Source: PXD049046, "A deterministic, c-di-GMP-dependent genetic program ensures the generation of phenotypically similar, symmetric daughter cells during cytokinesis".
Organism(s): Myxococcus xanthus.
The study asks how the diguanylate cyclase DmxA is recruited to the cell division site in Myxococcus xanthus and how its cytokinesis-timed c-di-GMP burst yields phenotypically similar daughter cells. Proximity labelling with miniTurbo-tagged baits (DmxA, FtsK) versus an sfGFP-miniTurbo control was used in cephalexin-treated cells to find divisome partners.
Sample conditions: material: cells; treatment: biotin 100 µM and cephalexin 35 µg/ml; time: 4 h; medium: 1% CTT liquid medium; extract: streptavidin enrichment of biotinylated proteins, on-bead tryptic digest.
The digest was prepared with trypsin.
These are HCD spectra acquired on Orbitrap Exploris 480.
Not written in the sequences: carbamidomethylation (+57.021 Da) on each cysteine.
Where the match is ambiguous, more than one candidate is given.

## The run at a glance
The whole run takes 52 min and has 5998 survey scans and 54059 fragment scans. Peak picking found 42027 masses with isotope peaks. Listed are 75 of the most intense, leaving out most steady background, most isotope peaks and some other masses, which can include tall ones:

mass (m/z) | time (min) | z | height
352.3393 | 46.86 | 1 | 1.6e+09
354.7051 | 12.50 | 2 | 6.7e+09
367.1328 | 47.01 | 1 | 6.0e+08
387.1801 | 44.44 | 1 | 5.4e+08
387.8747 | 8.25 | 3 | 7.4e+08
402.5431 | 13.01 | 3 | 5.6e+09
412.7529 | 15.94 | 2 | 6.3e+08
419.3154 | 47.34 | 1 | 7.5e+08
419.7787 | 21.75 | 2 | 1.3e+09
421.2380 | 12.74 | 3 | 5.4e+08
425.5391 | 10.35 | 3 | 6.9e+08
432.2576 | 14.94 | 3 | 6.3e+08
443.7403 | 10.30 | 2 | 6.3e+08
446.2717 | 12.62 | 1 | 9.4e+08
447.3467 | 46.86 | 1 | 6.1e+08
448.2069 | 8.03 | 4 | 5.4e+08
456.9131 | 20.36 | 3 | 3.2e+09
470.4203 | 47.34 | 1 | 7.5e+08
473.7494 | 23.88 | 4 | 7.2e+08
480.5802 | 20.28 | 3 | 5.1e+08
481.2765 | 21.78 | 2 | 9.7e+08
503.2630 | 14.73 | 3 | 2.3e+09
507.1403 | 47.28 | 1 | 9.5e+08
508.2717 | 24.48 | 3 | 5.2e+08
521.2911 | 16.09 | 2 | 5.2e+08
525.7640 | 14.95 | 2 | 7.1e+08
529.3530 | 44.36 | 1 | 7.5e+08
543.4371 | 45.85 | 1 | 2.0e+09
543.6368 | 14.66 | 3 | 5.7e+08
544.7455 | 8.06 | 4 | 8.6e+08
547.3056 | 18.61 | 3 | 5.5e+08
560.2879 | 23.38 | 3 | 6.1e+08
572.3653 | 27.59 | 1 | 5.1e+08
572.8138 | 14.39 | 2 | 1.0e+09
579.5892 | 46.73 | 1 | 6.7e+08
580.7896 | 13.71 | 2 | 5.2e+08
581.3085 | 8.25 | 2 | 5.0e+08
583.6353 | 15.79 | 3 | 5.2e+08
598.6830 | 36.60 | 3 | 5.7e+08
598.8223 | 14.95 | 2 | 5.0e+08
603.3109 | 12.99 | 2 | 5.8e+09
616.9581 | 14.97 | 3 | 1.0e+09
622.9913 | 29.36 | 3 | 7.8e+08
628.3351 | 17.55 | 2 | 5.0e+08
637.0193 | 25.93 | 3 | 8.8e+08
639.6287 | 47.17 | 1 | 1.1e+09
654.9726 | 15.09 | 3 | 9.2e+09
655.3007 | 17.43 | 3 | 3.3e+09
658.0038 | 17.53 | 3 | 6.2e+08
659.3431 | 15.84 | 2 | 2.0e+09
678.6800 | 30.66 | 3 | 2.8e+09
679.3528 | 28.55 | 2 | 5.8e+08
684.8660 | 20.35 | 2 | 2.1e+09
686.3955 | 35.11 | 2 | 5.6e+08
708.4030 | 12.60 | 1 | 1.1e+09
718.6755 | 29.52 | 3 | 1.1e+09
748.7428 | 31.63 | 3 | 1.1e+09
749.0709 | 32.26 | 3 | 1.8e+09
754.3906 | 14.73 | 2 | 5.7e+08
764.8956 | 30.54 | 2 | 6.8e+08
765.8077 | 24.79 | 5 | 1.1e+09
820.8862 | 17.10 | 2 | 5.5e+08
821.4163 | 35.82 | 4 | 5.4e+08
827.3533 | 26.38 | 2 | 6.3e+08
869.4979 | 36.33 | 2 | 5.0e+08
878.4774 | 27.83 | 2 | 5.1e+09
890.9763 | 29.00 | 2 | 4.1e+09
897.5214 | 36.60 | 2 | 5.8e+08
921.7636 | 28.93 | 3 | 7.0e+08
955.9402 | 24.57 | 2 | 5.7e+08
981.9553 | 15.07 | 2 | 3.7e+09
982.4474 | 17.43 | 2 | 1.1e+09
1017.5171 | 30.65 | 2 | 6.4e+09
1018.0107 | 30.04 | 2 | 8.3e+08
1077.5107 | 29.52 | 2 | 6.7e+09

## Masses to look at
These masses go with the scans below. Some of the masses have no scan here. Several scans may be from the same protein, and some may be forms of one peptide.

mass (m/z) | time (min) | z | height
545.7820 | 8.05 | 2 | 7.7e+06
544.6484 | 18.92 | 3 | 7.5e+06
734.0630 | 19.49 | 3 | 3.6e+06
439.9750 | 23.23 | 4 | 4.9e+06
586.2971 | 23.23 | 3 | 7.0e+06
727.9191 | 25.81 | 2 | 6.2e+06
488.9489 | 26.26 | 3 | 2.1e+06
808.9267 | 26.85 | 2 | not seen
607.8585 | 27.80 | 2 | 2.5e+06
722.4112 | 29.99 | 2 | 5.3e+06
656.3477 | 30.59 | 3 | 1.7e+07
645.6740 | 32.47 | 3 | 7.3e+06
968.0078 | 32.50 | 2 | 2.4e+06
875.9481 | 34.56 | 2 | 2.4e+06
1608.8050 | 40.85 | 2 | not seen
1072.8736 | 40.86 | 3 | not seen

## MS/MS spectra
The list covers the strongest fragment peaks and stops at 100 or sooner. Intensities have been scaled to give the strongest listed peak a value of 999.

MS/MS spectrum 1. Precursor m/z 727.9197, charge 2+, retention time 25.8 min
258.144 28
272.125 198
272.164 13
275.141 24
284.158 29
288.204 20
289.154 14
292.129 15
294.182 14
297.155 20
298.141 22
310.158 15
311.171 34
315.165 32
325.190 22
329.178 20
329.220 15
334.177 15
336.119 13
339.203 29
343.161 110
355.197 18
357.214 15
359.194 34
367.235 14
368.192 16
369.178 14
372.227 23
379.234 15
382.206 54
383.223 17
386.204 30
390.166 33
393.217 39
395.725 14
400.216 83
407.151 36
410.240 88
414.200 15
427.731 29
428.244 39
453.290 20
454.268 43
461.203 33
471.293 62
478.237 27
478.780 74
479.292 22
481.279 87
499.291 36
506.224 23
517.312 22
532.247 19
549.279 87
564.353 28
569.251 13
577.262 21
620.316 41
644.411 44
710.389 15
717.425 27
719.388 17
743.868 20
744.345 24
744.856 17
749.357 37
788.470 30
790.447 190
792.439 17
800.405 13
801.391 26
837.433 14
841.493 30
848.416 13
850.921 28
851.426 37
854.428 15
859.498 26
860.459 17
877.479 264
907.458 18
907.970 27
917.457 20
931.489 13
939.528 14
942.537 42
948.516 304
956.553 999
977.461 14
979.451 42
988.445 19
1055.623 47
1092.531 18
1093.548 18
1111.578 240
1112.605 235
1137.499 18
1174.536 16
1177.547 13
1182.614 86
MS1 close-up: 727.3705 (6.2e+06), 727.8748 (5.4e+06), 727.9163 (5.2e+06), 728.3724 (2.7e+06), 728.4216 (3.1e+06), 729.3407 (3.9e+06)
Marked peaks:
m/z 288.204: y2
m/z 517.312: y5
m/z 717.425: y7
m/z 788.470: y8
m/z 859.498: y9
m/z 956.553: y10
m/z 478.780: y10^2
m/z 1055.623: y11
m/z 400.216: b5
m/z 499.291: b6
m/z 372.227: y3-17
m/z 841.493: y9-18
m/z 939.528: y10-17
m/z 325.190: b4-18
m/z 382.206: b5-18
m/z 481.279: b6-18
m/z 471.293: a6
m/z 258.144: internal-SLG
m/z 339.203: internal-VPAA
m/z 357.214: internal-SLGV
m/z 367.235: internal-LGVP
Proposed peptide: AASLGVPAASLGATLR (90%)
Apparently also in the isolation window: GDVAYASPEYLLR (2+), giving b3 272.125, b4 343.161, b5 506.224, y4 564.353, b6 577.262, y6 790.447, y7 877.479, y8 948.516, y9 1111.578, y10 1182.614

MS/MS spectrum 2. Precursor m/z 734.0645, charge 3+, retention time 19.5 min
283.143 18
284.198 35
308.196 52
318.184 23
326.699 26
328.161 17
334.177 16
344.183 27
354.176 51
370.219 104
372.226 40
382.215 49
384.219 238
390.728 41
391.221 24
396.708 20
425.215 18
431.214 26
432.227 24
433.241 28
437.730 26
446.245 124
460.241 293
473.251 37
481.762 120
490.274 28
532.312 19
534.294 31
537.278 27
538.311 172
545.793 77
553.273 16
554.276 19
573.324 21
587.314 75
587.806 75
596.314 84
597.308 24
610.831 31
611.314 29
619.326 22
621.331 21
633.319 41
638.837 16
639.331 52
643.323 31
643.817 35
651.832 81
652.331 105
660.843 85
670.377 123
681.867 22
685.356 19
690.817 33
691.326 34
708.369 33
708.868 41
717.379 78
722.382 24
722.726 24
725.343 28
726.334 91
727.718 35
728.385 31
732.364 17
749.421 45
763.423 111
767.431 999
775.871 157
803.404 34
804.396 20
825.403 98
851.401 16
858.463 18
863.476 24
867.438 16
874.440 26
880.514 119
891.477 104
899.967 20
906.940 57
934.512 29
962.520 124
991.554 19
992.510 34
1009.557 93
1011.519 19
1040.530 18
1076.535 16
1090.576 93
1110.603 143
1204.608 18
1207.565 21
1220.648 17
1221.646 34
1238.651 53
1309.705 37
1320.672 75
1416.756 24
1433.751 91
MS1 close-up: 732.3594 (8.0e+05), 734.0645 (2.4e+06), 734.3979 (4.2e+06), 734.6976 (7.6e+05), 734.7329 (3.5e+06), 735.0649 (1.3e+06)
Marked peaks:
m/z 460.241: y4
m/z 573.324: y5
m/z 670.377: y6
m/z 767.431: y7
m/z 384.219: y7^2
m/z 880.514: y8
m/z 1009.557: y9
m/z 1110.603: y10
m/z 1238.651: y11
m/z 1309.705: y12
m/z 370.219: b3
m/z 538.311: b5
m/z 318.184: b6^2
m/z 763.423: b7
m/z 382.215: b7^2
m/z 891.477: b8
m/z 446.245: b8^2
m/z 962.520: b9
m/z 481.762: b9^2
m/z 1090.576: b10
m/z 545.793: b10^2
m/z 596.314: b11^2
m/z 1320.672: b12
m/z 660.843: b12^2
m/z 1433.751: b13
m/z 717.379: b13^2
m/z 749.421: y7-18
m/z 991.554: y9-18
m/z 1220.648: y11-18
m/z 1221.646: y11-17
m/z 610.831: y11-18^2
m/z 437.730: b8-17^2
m/z 473.251: b9-17^2
m/z 537.278: b10-17^2
m/z 587.314: b11-18^2
m/z 587.806: b11-17^2
m/z 651.832: b12-18^2
m/z 652.331: b12-17^2
m/z 708.369: b13-18^2
m/z 708.868: b13-17^2
m/z 728.385: p-17^3
m/z 308.196: internal-LPP
m/z 328.161: internal-QQA
m/z 344.183: internal-TEL
m/z 354.176: internal-PQQ
m/z 425.215: internal-APQQ
m/z 534.294: internal-PPLPE
m/z 553.273: internal-PQQAQ
Proposed peptide: VNRPAPQQAQTELPPLPESK (99%)

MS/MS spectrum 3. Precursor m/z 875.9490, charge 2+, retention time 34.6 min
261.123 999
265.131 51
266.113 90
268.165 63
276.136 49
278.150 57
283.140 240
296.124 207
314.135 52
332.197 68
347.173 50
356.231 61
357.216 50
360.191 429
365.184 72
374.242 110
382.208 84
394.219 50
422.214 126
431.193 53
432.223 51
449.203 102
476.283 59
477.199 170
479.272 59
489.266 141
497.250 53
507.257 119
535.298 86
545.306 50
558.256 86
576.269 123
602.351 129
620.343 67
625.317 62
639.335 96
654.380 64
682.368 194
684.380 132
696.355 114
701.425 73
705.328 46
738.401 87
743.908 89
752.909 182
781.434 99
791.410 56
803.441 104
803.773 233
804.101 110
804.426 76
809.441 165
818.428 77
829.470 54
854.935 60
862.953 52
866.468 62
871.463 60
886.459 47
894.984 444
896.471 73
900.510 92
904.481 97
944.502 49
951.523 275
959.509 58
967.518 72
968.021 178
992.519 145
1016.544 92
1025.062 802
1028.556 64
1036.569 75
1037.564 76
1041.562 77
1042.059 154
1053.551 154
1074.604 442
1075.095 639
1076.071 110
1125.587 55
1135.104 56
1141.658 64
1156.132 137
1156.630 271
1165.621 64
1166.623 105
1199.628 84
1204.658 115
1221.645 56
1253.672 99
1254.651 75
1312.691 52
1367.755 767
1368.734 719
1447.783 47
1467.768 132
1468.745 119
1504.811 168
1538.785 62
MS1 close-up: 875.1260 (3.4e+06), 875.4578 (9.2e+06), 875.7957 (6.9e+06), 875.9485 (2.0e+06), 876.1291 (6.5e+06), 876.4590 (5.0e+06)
Marked peaks:
m/z 639.335: y5
m/z 738.401: y6
m/z 1053.551: y9
m/z 1166.623: y10
m/z 1253.672: y11
m/z 1467.768: y13
m/z 1538.785: y14
m/z 818.428: y15^2
m/z 283.140: b3
m/z 382.208: b4
m/z 265.131: b3-18
m/z 266.113: b3-17
m/z 365.184: b4-17
Proposed peptide: NPAVDSLSDIVYSELK via the M+1 peak (90%)

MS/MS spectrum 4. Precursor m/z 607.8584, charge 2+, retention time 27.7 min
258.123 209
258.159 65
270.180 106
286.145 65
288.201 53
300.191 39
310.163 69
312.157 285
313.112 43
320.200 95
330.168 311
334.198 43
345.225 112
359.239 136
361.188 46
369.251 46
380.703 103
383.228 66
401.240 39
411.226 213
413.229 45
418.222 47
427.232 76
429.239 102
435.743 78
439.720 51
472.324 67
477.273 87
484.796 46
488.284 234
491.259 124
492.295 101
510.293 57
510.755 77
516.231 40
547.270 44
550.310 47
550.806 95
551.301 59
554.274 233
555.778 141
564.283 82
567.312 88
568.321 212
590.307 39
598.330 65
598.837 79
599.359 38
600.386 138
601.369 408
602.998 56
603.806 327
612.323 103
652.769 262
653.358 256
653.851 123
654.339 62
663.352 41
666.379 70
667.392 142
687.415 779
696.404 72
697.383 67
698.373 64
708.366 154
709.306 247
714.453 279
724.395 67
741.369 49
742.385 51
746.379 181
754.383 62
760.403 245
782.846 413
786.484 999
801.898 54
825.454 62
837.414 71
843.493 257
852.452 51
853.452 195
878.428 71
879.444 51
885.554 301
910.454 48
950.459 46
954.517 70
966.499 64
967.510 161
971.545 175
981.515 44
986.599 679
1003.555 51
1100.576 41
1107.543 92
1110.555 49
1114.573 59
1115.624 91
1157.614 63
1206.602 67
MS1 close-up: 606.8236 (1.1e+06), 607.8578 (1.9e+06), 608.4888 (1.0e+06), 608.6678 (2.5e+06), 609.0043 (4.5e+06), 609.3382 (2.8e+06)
Marked peaks:
m/z 359.239: y3
m/z 472.324: y4
m/z 600.386: y5
m/z 687.415: y6
m/z 786.484: y7
m/z 885.554: y8
m/z 986.599: y9
m/z 330.168: b3
m/z 429.239: b4
m/z 484.796: y9-18^2
m/z 312.157: b3-18
m/z 411.226: b4-18
m/z 510.293: b5-18
m/z 401.240: a4
m/z 300.191: internal-TVV
Proposed peptide: VETVVSQLLAR (99%)
Apparently also in the isolation window: RKPADVGEQELLEALR (3+), giving y2 288.201, y4 488.284, b5 568.321, y5 601.369, b6 667.392, y6 714.453, y7 843.493, b8 853.452, b9 981.515, b10 1110.555, y10 1157.614

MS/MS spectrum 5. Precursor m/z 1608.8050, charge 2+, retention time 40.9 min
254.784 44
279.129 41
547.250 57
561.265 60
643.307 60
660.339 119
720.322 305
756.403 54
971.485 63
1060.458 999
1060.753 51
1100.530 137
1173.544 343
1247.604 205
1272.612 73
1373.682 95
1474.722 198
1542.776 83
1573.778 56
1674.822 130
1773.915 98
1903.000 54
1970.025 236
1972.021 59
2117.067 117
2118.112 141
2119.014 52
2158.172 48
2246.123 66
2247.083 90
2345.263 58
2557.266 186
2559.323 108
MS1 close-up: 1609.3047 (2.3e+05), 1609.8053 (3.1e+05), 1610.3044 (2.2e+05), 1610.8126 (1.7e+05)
Marked peaks:
m/z 720.322: y6
m/z 1060.458: y10
m/z 1173.544: y11
m/z 1272.612: y12
m/z 1373.682: y13
m/z 1474.722: y14
m/z 1573.778: y15
m/z 1674.822: y16
m/z 1773.915: y17
m/z 1970.025: y19
m/z 2117.067: y20
m/z 2246.123: y21
m/z 2557.266: y24
m/z 660.339: b6
m/z 971.485: b9
m/z 1100.530: b10
m/z 1247.604: b11
m/z 1542.776: b14
m/z 643.307: b6-17
Proposed peptide: IGVDQFPDVEFPVVTVTTVLPGADPESMEK (90%)

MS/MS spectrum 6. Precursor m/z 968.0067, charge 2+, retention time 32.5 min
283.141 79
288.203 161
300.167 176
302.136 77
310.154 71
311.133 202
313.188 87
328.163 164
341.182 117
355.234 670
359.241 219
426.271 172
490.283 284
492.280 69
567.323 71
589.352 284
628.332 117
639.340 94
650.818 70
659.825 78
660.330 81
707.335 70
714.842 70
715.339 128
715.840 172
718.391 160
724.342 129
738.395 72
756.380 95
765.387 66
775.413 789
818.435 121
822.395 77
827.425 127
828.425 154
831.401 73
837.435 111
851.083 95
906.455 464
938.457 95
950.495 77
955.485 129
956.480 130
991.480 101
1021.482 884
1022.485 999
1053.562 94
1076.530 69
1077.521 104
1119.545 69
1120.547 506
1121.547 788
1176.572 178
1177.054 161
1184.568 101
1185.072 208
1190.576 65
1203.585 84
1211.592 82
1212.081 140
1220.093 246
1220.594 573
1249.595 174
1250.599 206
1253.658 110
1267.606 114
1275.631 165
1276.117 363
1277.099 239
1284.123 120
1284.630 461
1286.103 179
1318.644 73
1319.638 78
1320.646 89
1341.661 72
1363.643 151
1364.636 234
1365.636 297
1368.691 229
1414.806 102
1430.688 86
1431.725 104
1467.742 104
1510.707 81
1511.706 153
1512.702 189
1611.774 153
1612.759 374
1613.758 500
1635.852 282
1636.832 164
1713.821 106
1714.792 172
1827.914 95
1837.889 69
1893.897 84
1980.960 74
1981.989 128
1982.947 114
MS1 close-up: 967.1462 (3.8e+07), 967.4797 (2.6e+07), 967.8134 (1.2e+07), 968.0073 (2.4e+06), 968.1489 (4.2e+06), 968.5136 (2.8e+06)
Marked peaks:
m/z 639.340: y5
m/z 738.395: y6
m/z 1053.562: y9
m/z 1253.658: y11
m/z 1368.691: y12
m/z 1467.742: y13
m/z 1635.852: y15
m/z 818.435: y15^2
m/z 300.167: b3
m/z 567.323: b6
m/z 283.141: b3-17
m/z 765.387: b15-17^2
Proposed peptide: GKNPAVDSLSDIVYSELK (90%)

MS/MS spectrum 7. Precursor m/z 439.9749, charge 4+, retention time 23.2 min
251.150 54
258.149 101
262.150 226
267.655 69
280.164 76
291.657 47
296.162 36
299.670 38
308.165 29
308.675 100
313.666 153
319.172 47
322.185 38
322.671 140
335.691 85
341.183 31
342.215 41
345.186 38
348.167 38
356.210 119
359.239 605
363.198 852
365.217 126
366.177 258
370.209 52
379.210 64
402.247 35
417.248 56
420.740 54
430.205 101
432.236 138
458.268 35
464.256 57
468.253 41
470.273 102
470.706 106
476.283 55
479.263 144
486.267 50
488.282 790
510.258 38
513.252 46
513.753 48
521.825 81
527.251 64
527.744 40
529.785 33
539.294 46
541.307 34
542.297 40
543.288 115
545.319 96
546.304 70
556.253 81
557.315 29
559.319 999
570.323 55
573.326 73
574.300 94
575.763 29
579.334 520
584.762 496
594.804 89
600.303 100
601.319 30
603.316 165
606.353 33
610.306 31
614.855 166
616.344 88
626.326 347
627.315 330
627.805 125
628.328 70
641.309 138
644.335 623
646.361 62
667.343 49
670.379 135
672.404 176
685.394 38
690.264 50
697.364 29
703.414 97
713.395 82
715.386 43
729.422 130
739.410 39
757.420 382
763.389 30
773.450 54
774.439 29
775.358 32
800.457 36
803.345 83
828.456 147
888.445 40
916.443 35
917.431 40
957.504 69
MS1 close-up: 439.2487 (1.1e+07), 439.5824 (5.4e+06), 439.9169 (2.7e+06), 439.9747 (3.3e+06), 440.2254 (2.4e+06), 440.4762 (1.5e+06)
Marked peaks:
m/z 262.150: y2
m/z 363.198: y3
m/z 476.283: y4
m/z 703.414: y7
m/z 420.740: y8^2
m/z 464.256: y9^2
m/z 574.300: y11^2
m/z 510.258: y14^3
m/z 366.177: b3
m/z 479.263: b4
m/z 610.306: b5
m/z 917.431: b8
m/z 527.744: b9^2
m/z 556.253: b10^2
m/z 584.762: b11^2
m/z 641.309: b12^2
m/z 345.186: y3-18
m/z 458.268: y4-18
m/z 685.394: y7-18
m/z 348.167: b3-18
m/z 575.763: b11-18^2
Proposed peptide: DIHLMGYSHGGLITSR (99%)
Apparently also in the isolation window: SADRLTLAELAR (3+), giving y3 359.239, b4 430.205, y4 488.282, b5 543.288, y5 559.319, b6 644.335, y6 672.404, b7 757.420, y7 773.450, b8 828.456, b9 957.504

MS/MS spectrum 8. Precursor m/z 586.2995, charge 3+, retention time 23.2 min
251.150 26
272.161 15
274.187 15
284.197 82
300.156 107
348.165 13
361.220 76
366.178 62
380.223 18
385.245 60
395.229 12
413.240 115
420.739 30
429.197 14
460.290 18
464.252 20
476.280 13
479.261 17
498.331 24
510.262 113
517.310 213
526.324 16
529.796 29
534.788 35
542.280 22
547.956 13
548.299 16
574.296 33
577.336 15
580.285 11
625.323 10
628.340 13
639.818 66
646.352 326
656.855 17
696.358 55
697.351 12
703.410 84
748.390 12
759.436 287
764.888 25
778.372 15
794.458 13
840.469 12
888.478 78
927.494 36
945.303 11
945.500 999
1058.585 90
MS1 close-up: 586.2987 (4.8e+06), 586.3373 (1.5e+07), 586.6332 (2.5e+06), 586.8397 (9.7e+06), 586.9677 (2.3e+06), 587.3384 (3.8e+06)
The same neutral mass as scan 7, in a different charge state and at about the same time. Recurring here: scan 7's b3, b4, y4, y7, y8^2, y9^2, y11^2 and y14^3.
Marked peaks:
m/z 476.280: y4
m/z 703.410: y7
m/z 840.469: y8
m/z 420.739: y8^2
m/z 927.494: y9
m/z 464.252: y9^2
m/z 574.296: y11^2
m/z 639.818: y12^2
m/z 696.358: y13^2
m/z 764.888: y14^2
m/z 510.262: y14^3
m/z 547.956: y15^3
m/z 366.178: b3
m/z 479.261: b4
m/z 348.165: b3-18
Proposed peptide: DIHLMGYSHGGLITSR (90%)
Apparently also in the isolation window: LLGEIEGVSVR (2+), giving y2 274.187, b3 284.197, y3 361.220, b4 413.240, y4 460.290, y5 517.310, b5 526.324, y6 646.352, y7 759.436, y8 888.478, y9 945.500, y10 1058.585

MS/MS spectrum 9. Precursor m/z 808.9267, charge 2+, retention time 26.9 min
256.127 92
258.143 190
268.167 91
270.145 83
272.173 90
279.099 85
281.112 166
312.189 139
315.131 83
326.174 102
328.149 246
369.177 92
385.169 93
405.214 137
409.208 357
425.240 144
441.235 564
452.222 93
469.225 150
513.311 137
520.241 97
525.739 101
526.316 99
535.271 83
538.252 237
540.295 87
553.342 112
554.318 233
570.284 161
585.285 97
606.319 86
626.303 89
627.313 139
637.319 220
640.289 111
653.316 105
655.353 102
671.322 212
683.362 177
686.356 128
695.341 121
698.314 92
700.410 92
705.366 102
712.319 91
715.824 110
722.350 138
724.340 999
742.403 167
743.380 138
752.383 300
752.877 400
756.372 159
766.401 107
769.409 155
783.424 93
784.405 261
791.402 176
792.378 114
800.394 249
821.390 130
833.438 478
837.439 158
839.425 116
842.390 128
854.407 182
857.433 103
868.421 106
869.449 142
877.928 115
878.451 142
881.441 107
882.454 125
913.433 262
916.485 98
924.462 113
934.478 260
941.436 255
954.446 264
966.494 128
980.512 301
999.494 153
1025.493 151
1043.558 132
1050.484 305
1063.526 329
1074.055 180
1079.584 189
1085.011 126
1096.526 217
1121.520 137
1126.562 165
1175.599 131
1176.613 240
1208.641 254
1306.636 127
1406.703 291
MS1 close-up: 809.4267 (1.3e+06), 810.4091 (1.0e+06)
Marked peaks:
m/z 281.112: y2
m/z 409.208: y3
m/z 538.252: y4
m/z 637.319: y5
m/z 833.438: y7
m/z 934.478: y8
m/z 1063.526: y9
m/z 1176.613: y10
m/z 1406.703: y12
m/z 752.383: y13^2
m/z 312.189: b3
m/z 441.235: b4
m/z 554.318: b5
m/z 683.362: b6
m/z 784.405: b7
m/z 1079.584: b10
m/z 1208.641: b11
m/z 742.403: b13^2
m/z 520.241: y4-18
m/z 916.485: y8-18
m/z 695.341: y12-17^2
m/z 743.380: y13-18^2
m/z 766.401: b7-18
m/z 328.149: internal-PTE
m/z 405.214: internal-EKF
m/z 425.240: internal-PVVE
m/z 671.322: internal-PTEIET
Proposed peptide: LPTEIETPVVEKFD (99%)

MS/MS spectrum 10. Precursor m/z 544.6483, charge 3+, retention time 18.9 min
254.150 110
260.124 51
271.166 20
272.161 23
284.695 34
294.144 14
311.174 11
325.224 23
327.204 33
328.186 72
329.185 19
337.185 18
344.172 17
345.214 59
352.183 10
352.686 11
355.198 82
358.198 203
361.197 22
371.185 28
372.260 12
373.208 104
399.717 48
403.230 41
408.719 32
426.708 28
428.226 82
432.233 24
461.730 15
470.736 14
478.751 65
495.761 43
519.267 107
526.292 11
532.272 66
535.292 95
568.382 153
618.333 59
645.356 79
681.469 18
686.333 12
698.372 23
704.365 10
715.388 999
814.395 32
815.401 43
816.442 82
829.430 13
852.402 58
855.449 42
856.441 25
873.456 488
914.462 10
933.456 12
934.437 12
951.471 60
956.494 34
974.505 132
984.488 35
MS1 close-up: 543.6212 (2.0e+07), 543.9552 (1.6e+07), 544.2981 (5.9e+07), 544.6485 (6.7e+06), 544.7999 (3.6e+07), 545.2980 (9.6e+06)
Marked peaks: nothing assigned
Proposed peptide: no confident match

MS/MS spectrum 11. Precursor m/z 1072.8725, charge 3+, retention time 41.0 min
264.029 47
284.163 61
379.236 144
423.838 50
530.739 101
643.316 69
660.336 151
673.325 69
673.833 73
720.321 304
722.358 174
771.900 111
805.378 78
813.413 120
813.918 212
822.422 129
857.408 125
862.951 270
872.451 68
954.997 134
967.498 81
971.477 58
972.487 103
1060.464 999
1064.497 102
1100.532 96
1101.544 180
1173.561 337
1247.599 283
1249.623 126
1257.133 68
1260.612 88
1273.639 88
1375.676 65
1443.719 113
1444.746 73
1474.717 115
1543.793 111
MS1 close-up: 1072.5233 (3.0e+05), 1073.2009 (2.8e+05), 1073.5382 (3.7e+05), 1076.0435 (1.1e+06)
The same neutral mass as scan 5, at another charge and at about the same time. The peaks in common include that scan's b6, b9, b10, b11, y6, y10, y11 and y14.
Marked peaks:
m/z 720.321: y6
m/z 1060.464: y10
m/z 530.739: y10^2
m/z 1173.561: y11
m/z 1474.717: y14
m/z 660.336: b6
m/z 971.477: b9
m/z 1100.532: b10
m/z 1247.599: b11
m/z 1443.719: b13
m/z 643.316: b6-17
Proposed peptide: IGVDQFPDVEFPVVTVTTVLPGADPESMEK (90%)

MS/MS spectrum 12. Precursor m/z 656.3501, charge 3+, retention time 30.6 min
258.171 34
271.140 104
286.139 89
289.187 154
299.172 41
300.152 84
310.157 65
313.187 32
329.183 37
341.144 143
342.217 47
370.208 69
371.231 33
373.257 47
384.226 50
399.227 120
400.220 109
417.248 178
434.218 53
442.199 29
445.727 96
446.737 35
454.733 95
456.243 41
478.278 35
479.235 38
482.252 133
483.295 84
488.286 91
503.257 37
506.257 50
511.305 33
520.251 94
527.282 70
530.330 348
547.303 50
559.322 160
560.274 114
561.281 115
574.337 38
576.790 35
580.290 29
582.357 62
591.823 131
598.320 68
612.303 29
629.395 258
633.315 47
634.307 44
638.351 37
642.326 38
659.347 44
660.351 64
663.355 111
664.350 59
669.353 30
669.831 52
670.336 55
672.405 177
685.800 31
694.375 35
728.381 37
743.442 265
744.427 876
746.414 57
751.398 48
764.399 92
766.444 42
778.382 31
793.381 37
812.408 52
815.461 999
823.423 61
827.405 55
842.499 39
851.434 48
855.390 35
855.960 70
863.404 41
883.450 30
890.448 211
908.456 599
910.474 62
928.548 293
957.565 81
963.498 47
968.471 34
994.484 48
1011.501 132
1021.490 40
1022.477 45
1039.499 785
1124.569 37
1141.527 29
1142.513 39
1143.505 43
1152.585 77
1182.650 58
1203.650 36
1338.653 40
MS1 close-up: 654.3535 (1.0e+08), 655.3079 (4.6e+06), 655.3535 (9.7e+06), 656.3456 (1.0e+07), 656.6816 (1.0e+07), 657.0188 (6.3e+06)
Marked peaks:
m/z 289.187: y3
m/z 417.248: y4
m/z 530.330: y5
m/z 629.395: y6
m/z 744.427: y7
m/z 815.461: y8
m/z 928.548: y9
m/z 1203.650: y12
m/z 478.278: b5
m/z 663.355: b7
m/z 764.399: b8
m/z 851.434: b9
m/z 908.456: b10
m/z 454.733: b10^2
m/z 1039.499: b11
m/z 520.251: b11^2
m/z 1152.585: b12
m/z 576.790: b12^2
m/z 612.303: b13^2
m/z 1338.653: b14
m/z 669.831: b14^2
m/z 400.220: y4-17
m/z 399.227: y8-18^2
m/z 883.450: y18-17^2
m/z 890.448: b10-18
m/z 445.727: b10-18^2
m/z 1021.490: b11-18
m/z 1022.477: b11-17
m/z 1011.501: a11
m/z 271.140: internal-QAA
m/z 286.139: internal-ADV
m/z 313.187: internal-IQA
m/z 384.226: internal-IQAA
m/z 456.243: internal-DVIQ
m/z 670.336: b14^2 iso1
Proposed peptide: AIGVHNATSGMIADVIQAAK (50%); or AIGVHNATSGMLADVIQAAK (50%)

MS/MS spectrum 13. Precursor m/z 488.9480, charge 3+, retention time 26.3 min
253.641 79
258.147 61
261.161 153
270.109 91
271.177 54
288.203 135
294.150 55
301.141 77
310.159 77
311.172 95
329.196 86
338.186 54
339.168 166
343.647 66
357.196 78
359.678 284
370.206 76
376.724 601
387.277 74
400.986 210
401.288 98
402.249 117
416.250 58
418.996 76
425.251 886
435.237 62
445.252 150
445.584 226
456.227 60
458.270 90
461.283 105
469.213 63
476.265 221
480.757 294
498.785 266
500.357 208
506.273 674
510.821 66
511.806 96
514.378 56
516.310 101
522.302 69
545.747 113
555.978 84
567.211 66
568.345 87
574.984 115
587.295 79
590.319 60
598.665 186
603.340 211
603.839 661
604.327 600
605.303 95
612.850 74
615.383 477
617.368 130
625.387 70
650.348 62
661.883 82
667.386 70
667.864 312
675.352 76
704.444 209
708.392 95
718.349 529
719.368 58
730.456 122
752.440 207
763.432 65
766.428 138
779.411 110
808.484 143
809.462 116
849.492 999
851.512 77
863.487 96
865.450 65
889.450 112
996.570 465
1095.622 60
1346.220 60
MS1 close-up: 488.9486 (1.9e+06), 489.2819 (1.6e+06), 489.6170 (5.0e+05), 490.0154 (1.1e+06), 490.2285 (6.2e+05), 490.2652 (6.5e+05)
Marked peaks:
m/z 288.203: y2
m/z 401.288: y3
m/z 500.357: y4
m/z 615.383: y5
m/z 752.440: y6
m/z 376.724: y6^2
m/z 849.492: y7
m/z 425.251: y7^2
m/z 996.570: y8
m/z 498.785: y8^2
m/z 1095.622: y9
m/z 370.206: b3
m/z 271.177: y2-17
m/z 416.250: y7-18^2
m/z 603.340: y10-18^2
m/z 603.839: y10-17^2
m/z 667.864: y11-17^2
Proposed peptide: LQQVFPHDVLLR (99%)

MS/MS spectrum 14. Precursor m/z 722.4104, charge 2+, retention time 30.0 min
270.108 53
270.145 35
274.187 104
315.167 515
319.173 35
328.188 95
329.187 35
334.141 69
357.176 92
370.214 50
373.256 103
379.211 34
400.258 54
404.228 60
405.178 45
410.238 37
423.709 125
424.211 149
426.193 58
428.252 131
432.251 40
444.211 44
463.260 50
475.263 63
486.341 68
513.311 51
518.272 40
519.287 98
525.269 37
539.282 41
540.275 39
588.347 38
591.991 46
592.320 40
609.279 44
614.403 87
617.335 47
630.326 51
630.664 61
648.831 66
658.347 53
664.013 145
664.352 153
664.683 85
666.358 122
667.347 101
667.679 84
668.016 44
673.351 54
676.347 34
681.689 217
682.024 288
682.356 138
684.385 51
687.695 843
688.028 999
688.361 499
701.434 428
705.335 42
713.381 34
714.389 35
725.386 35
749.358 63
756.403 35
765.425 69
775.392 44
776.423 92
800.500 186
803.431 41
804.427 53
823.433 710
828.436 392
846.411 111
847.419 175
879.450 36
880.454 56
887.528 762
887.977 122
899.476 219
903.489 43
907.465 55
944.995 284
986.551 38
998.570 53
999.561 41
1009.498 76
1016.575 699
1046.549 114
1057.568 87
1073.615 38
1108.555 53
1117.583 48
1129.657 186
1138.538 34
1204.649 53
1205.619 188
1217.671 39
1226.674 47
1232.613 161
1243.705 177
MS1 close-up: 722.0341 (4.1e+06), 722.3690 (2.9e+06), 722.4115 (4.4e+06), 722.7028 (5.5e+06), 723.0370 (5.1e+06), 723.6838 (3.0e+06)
Marked peaks:
m/z 274.187: y2
m/z 373.256: y3
m/z 486.341: y4
m/z 614.403: y5
m/z 701.434: y6
m/z 800.500: y7
m/z 887.528: y8
m/z 1016.575: y9
m/z 1129.657: y10
m/z 1243.705: y11
m/z 315.167: b3
m/z 428.252: b4
m/z 998.570: y9-18
m/z 999.561: y9-17
m/z 1226.674: y11-17
m/z 410.238: b4-18
m/z 539.282: b5-18
m/z 540.275: b5-17
m/z 725.386: b7-18
m/z 400.258: a4
m/z 357.176: internal-NLE
m/z 444.211: internal-NLES
Proposed peptide: SINLESVSQIVVR (99%)

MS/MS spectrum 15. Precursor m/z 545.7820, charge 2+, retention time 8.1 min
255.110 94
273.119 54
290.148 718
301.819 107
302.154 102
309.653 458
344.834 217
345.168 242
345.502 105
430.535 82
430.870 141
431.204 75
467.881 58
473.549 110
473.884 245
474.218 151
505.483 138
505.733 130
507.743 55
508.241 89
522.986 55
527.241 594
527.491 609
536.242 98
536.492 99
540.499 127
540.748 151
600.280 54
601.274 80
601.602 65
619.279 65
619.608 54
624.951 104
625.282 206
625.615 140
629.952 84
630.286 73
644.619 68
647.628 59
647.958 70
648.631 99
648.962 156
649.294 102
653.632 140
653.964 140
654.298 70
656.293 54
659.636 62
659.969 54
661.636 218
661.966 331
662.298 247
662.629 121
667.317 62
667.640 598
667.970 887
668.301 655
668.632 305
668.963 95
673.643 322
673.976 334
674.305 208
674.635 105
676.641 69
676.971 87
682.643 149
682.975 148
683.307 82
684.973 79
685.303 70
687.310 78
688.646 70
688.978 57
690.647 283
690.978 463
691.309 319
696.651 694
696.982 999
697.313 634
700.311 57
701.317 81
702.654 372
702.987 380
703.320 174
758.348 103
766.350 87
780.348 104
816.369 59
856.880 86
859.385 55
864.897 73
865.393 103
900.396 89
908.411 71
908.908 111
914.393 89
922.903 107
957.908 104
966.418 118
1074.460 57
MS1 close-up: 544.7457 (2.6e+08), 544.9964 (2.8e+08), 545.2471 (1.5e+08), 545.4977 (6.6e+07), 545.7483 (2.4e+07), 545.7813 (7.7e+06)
Marked peaks: nothing assigned
Proposed peptide: no reliable match

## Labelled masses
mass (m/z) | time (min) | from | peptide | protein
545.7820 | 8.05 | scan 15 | unknown | -
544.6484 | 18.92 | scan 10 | unknown | -
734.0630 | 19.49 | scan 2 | VNRPAPQQAQTELPPLPESK | Integration host factor (A0A4Y6DMJ6)
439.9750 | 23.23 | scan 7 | DIHLMGYSHGGLITSR | DUF676 domain-containing protein (Q1D791)
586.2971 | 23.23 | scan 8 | DIHLMGYSHGGLITSR | DUF676 domain-containing protein (Q1D791)
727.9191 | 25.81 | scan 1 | AASLGVPAASLGATLR | RND transporter, hydrophobe/amphiphile efflux-1 (HAE1) family (Q1D847)
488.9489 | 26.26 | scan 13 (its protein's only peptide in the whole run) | LQQVFPHDVLLR | Polyketide synthase (Q1D5F5) (rests on one peptide)
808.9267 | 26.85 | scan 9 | LPTEIETPVVEKFD | RND transporter, hydrophobe/amphiphile efflux-1 (HAE1) family (Q1D847)
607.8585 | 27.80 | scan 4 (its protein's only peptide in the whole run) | VETVVSQLLAR | Uncharacterized protein (Q1DBV5) (rests on one peptide)
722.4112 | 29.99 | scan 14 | SINLESVSQIVVR | RND transporter, hydrophobe/amphiphile efflux-1 (HAE1) family (Q1D847)
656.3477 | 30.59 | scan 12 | AIGVHNATSGMIADVIQAAK (I or L uncertain) | DUF676 domain-containing protein (Q1D791)
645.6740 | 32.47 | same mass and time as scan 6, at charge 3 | GKNPAVDSLSDIVYSELK | DUF676 domain-containing protein (Q1D791)
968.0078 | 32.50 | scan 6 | GKNPAVDSLSDIVYSELK | DUF676 domain-containing protein (Q1D791)
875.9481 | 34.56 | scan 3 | NPAVDSLSDIVYSELK via the M+1 peak | DUF676 domain-containing protein (Q1D791)
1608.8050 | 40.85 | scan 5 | IGVDQFPDVEFPVVTVTTVLPGADPESMEK | RND transporter, hydrophobe/amphiphile efflux-1 (HAE1) family (Q1D847)
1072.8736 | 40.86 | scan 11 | IGVDQFPDVEFPVVTVTTVLPGADPESMEK | RND transporter, hydrophobe/amphiphile efflux-1 (HAE1) family (Q1D847)

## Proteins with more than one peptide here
- Scans 1, 5, 9, 11 and 14: 4 peptides of RND transporter, hydrophobe/amphiphile efflux-1 (HAE1) family (MXAN_2967, Q1D847). These scans cover residues 30-59, 80-92, 117-130 and 710-725 of its 1046 residues.
- Scans 3, 6, 7, 8 and 12: 4 peptides of DUF676 domain-containing protein (MXAN_3283, Q1D791). These scans cover residues 140-159, 165-182 and 186-201 of its 316 residues.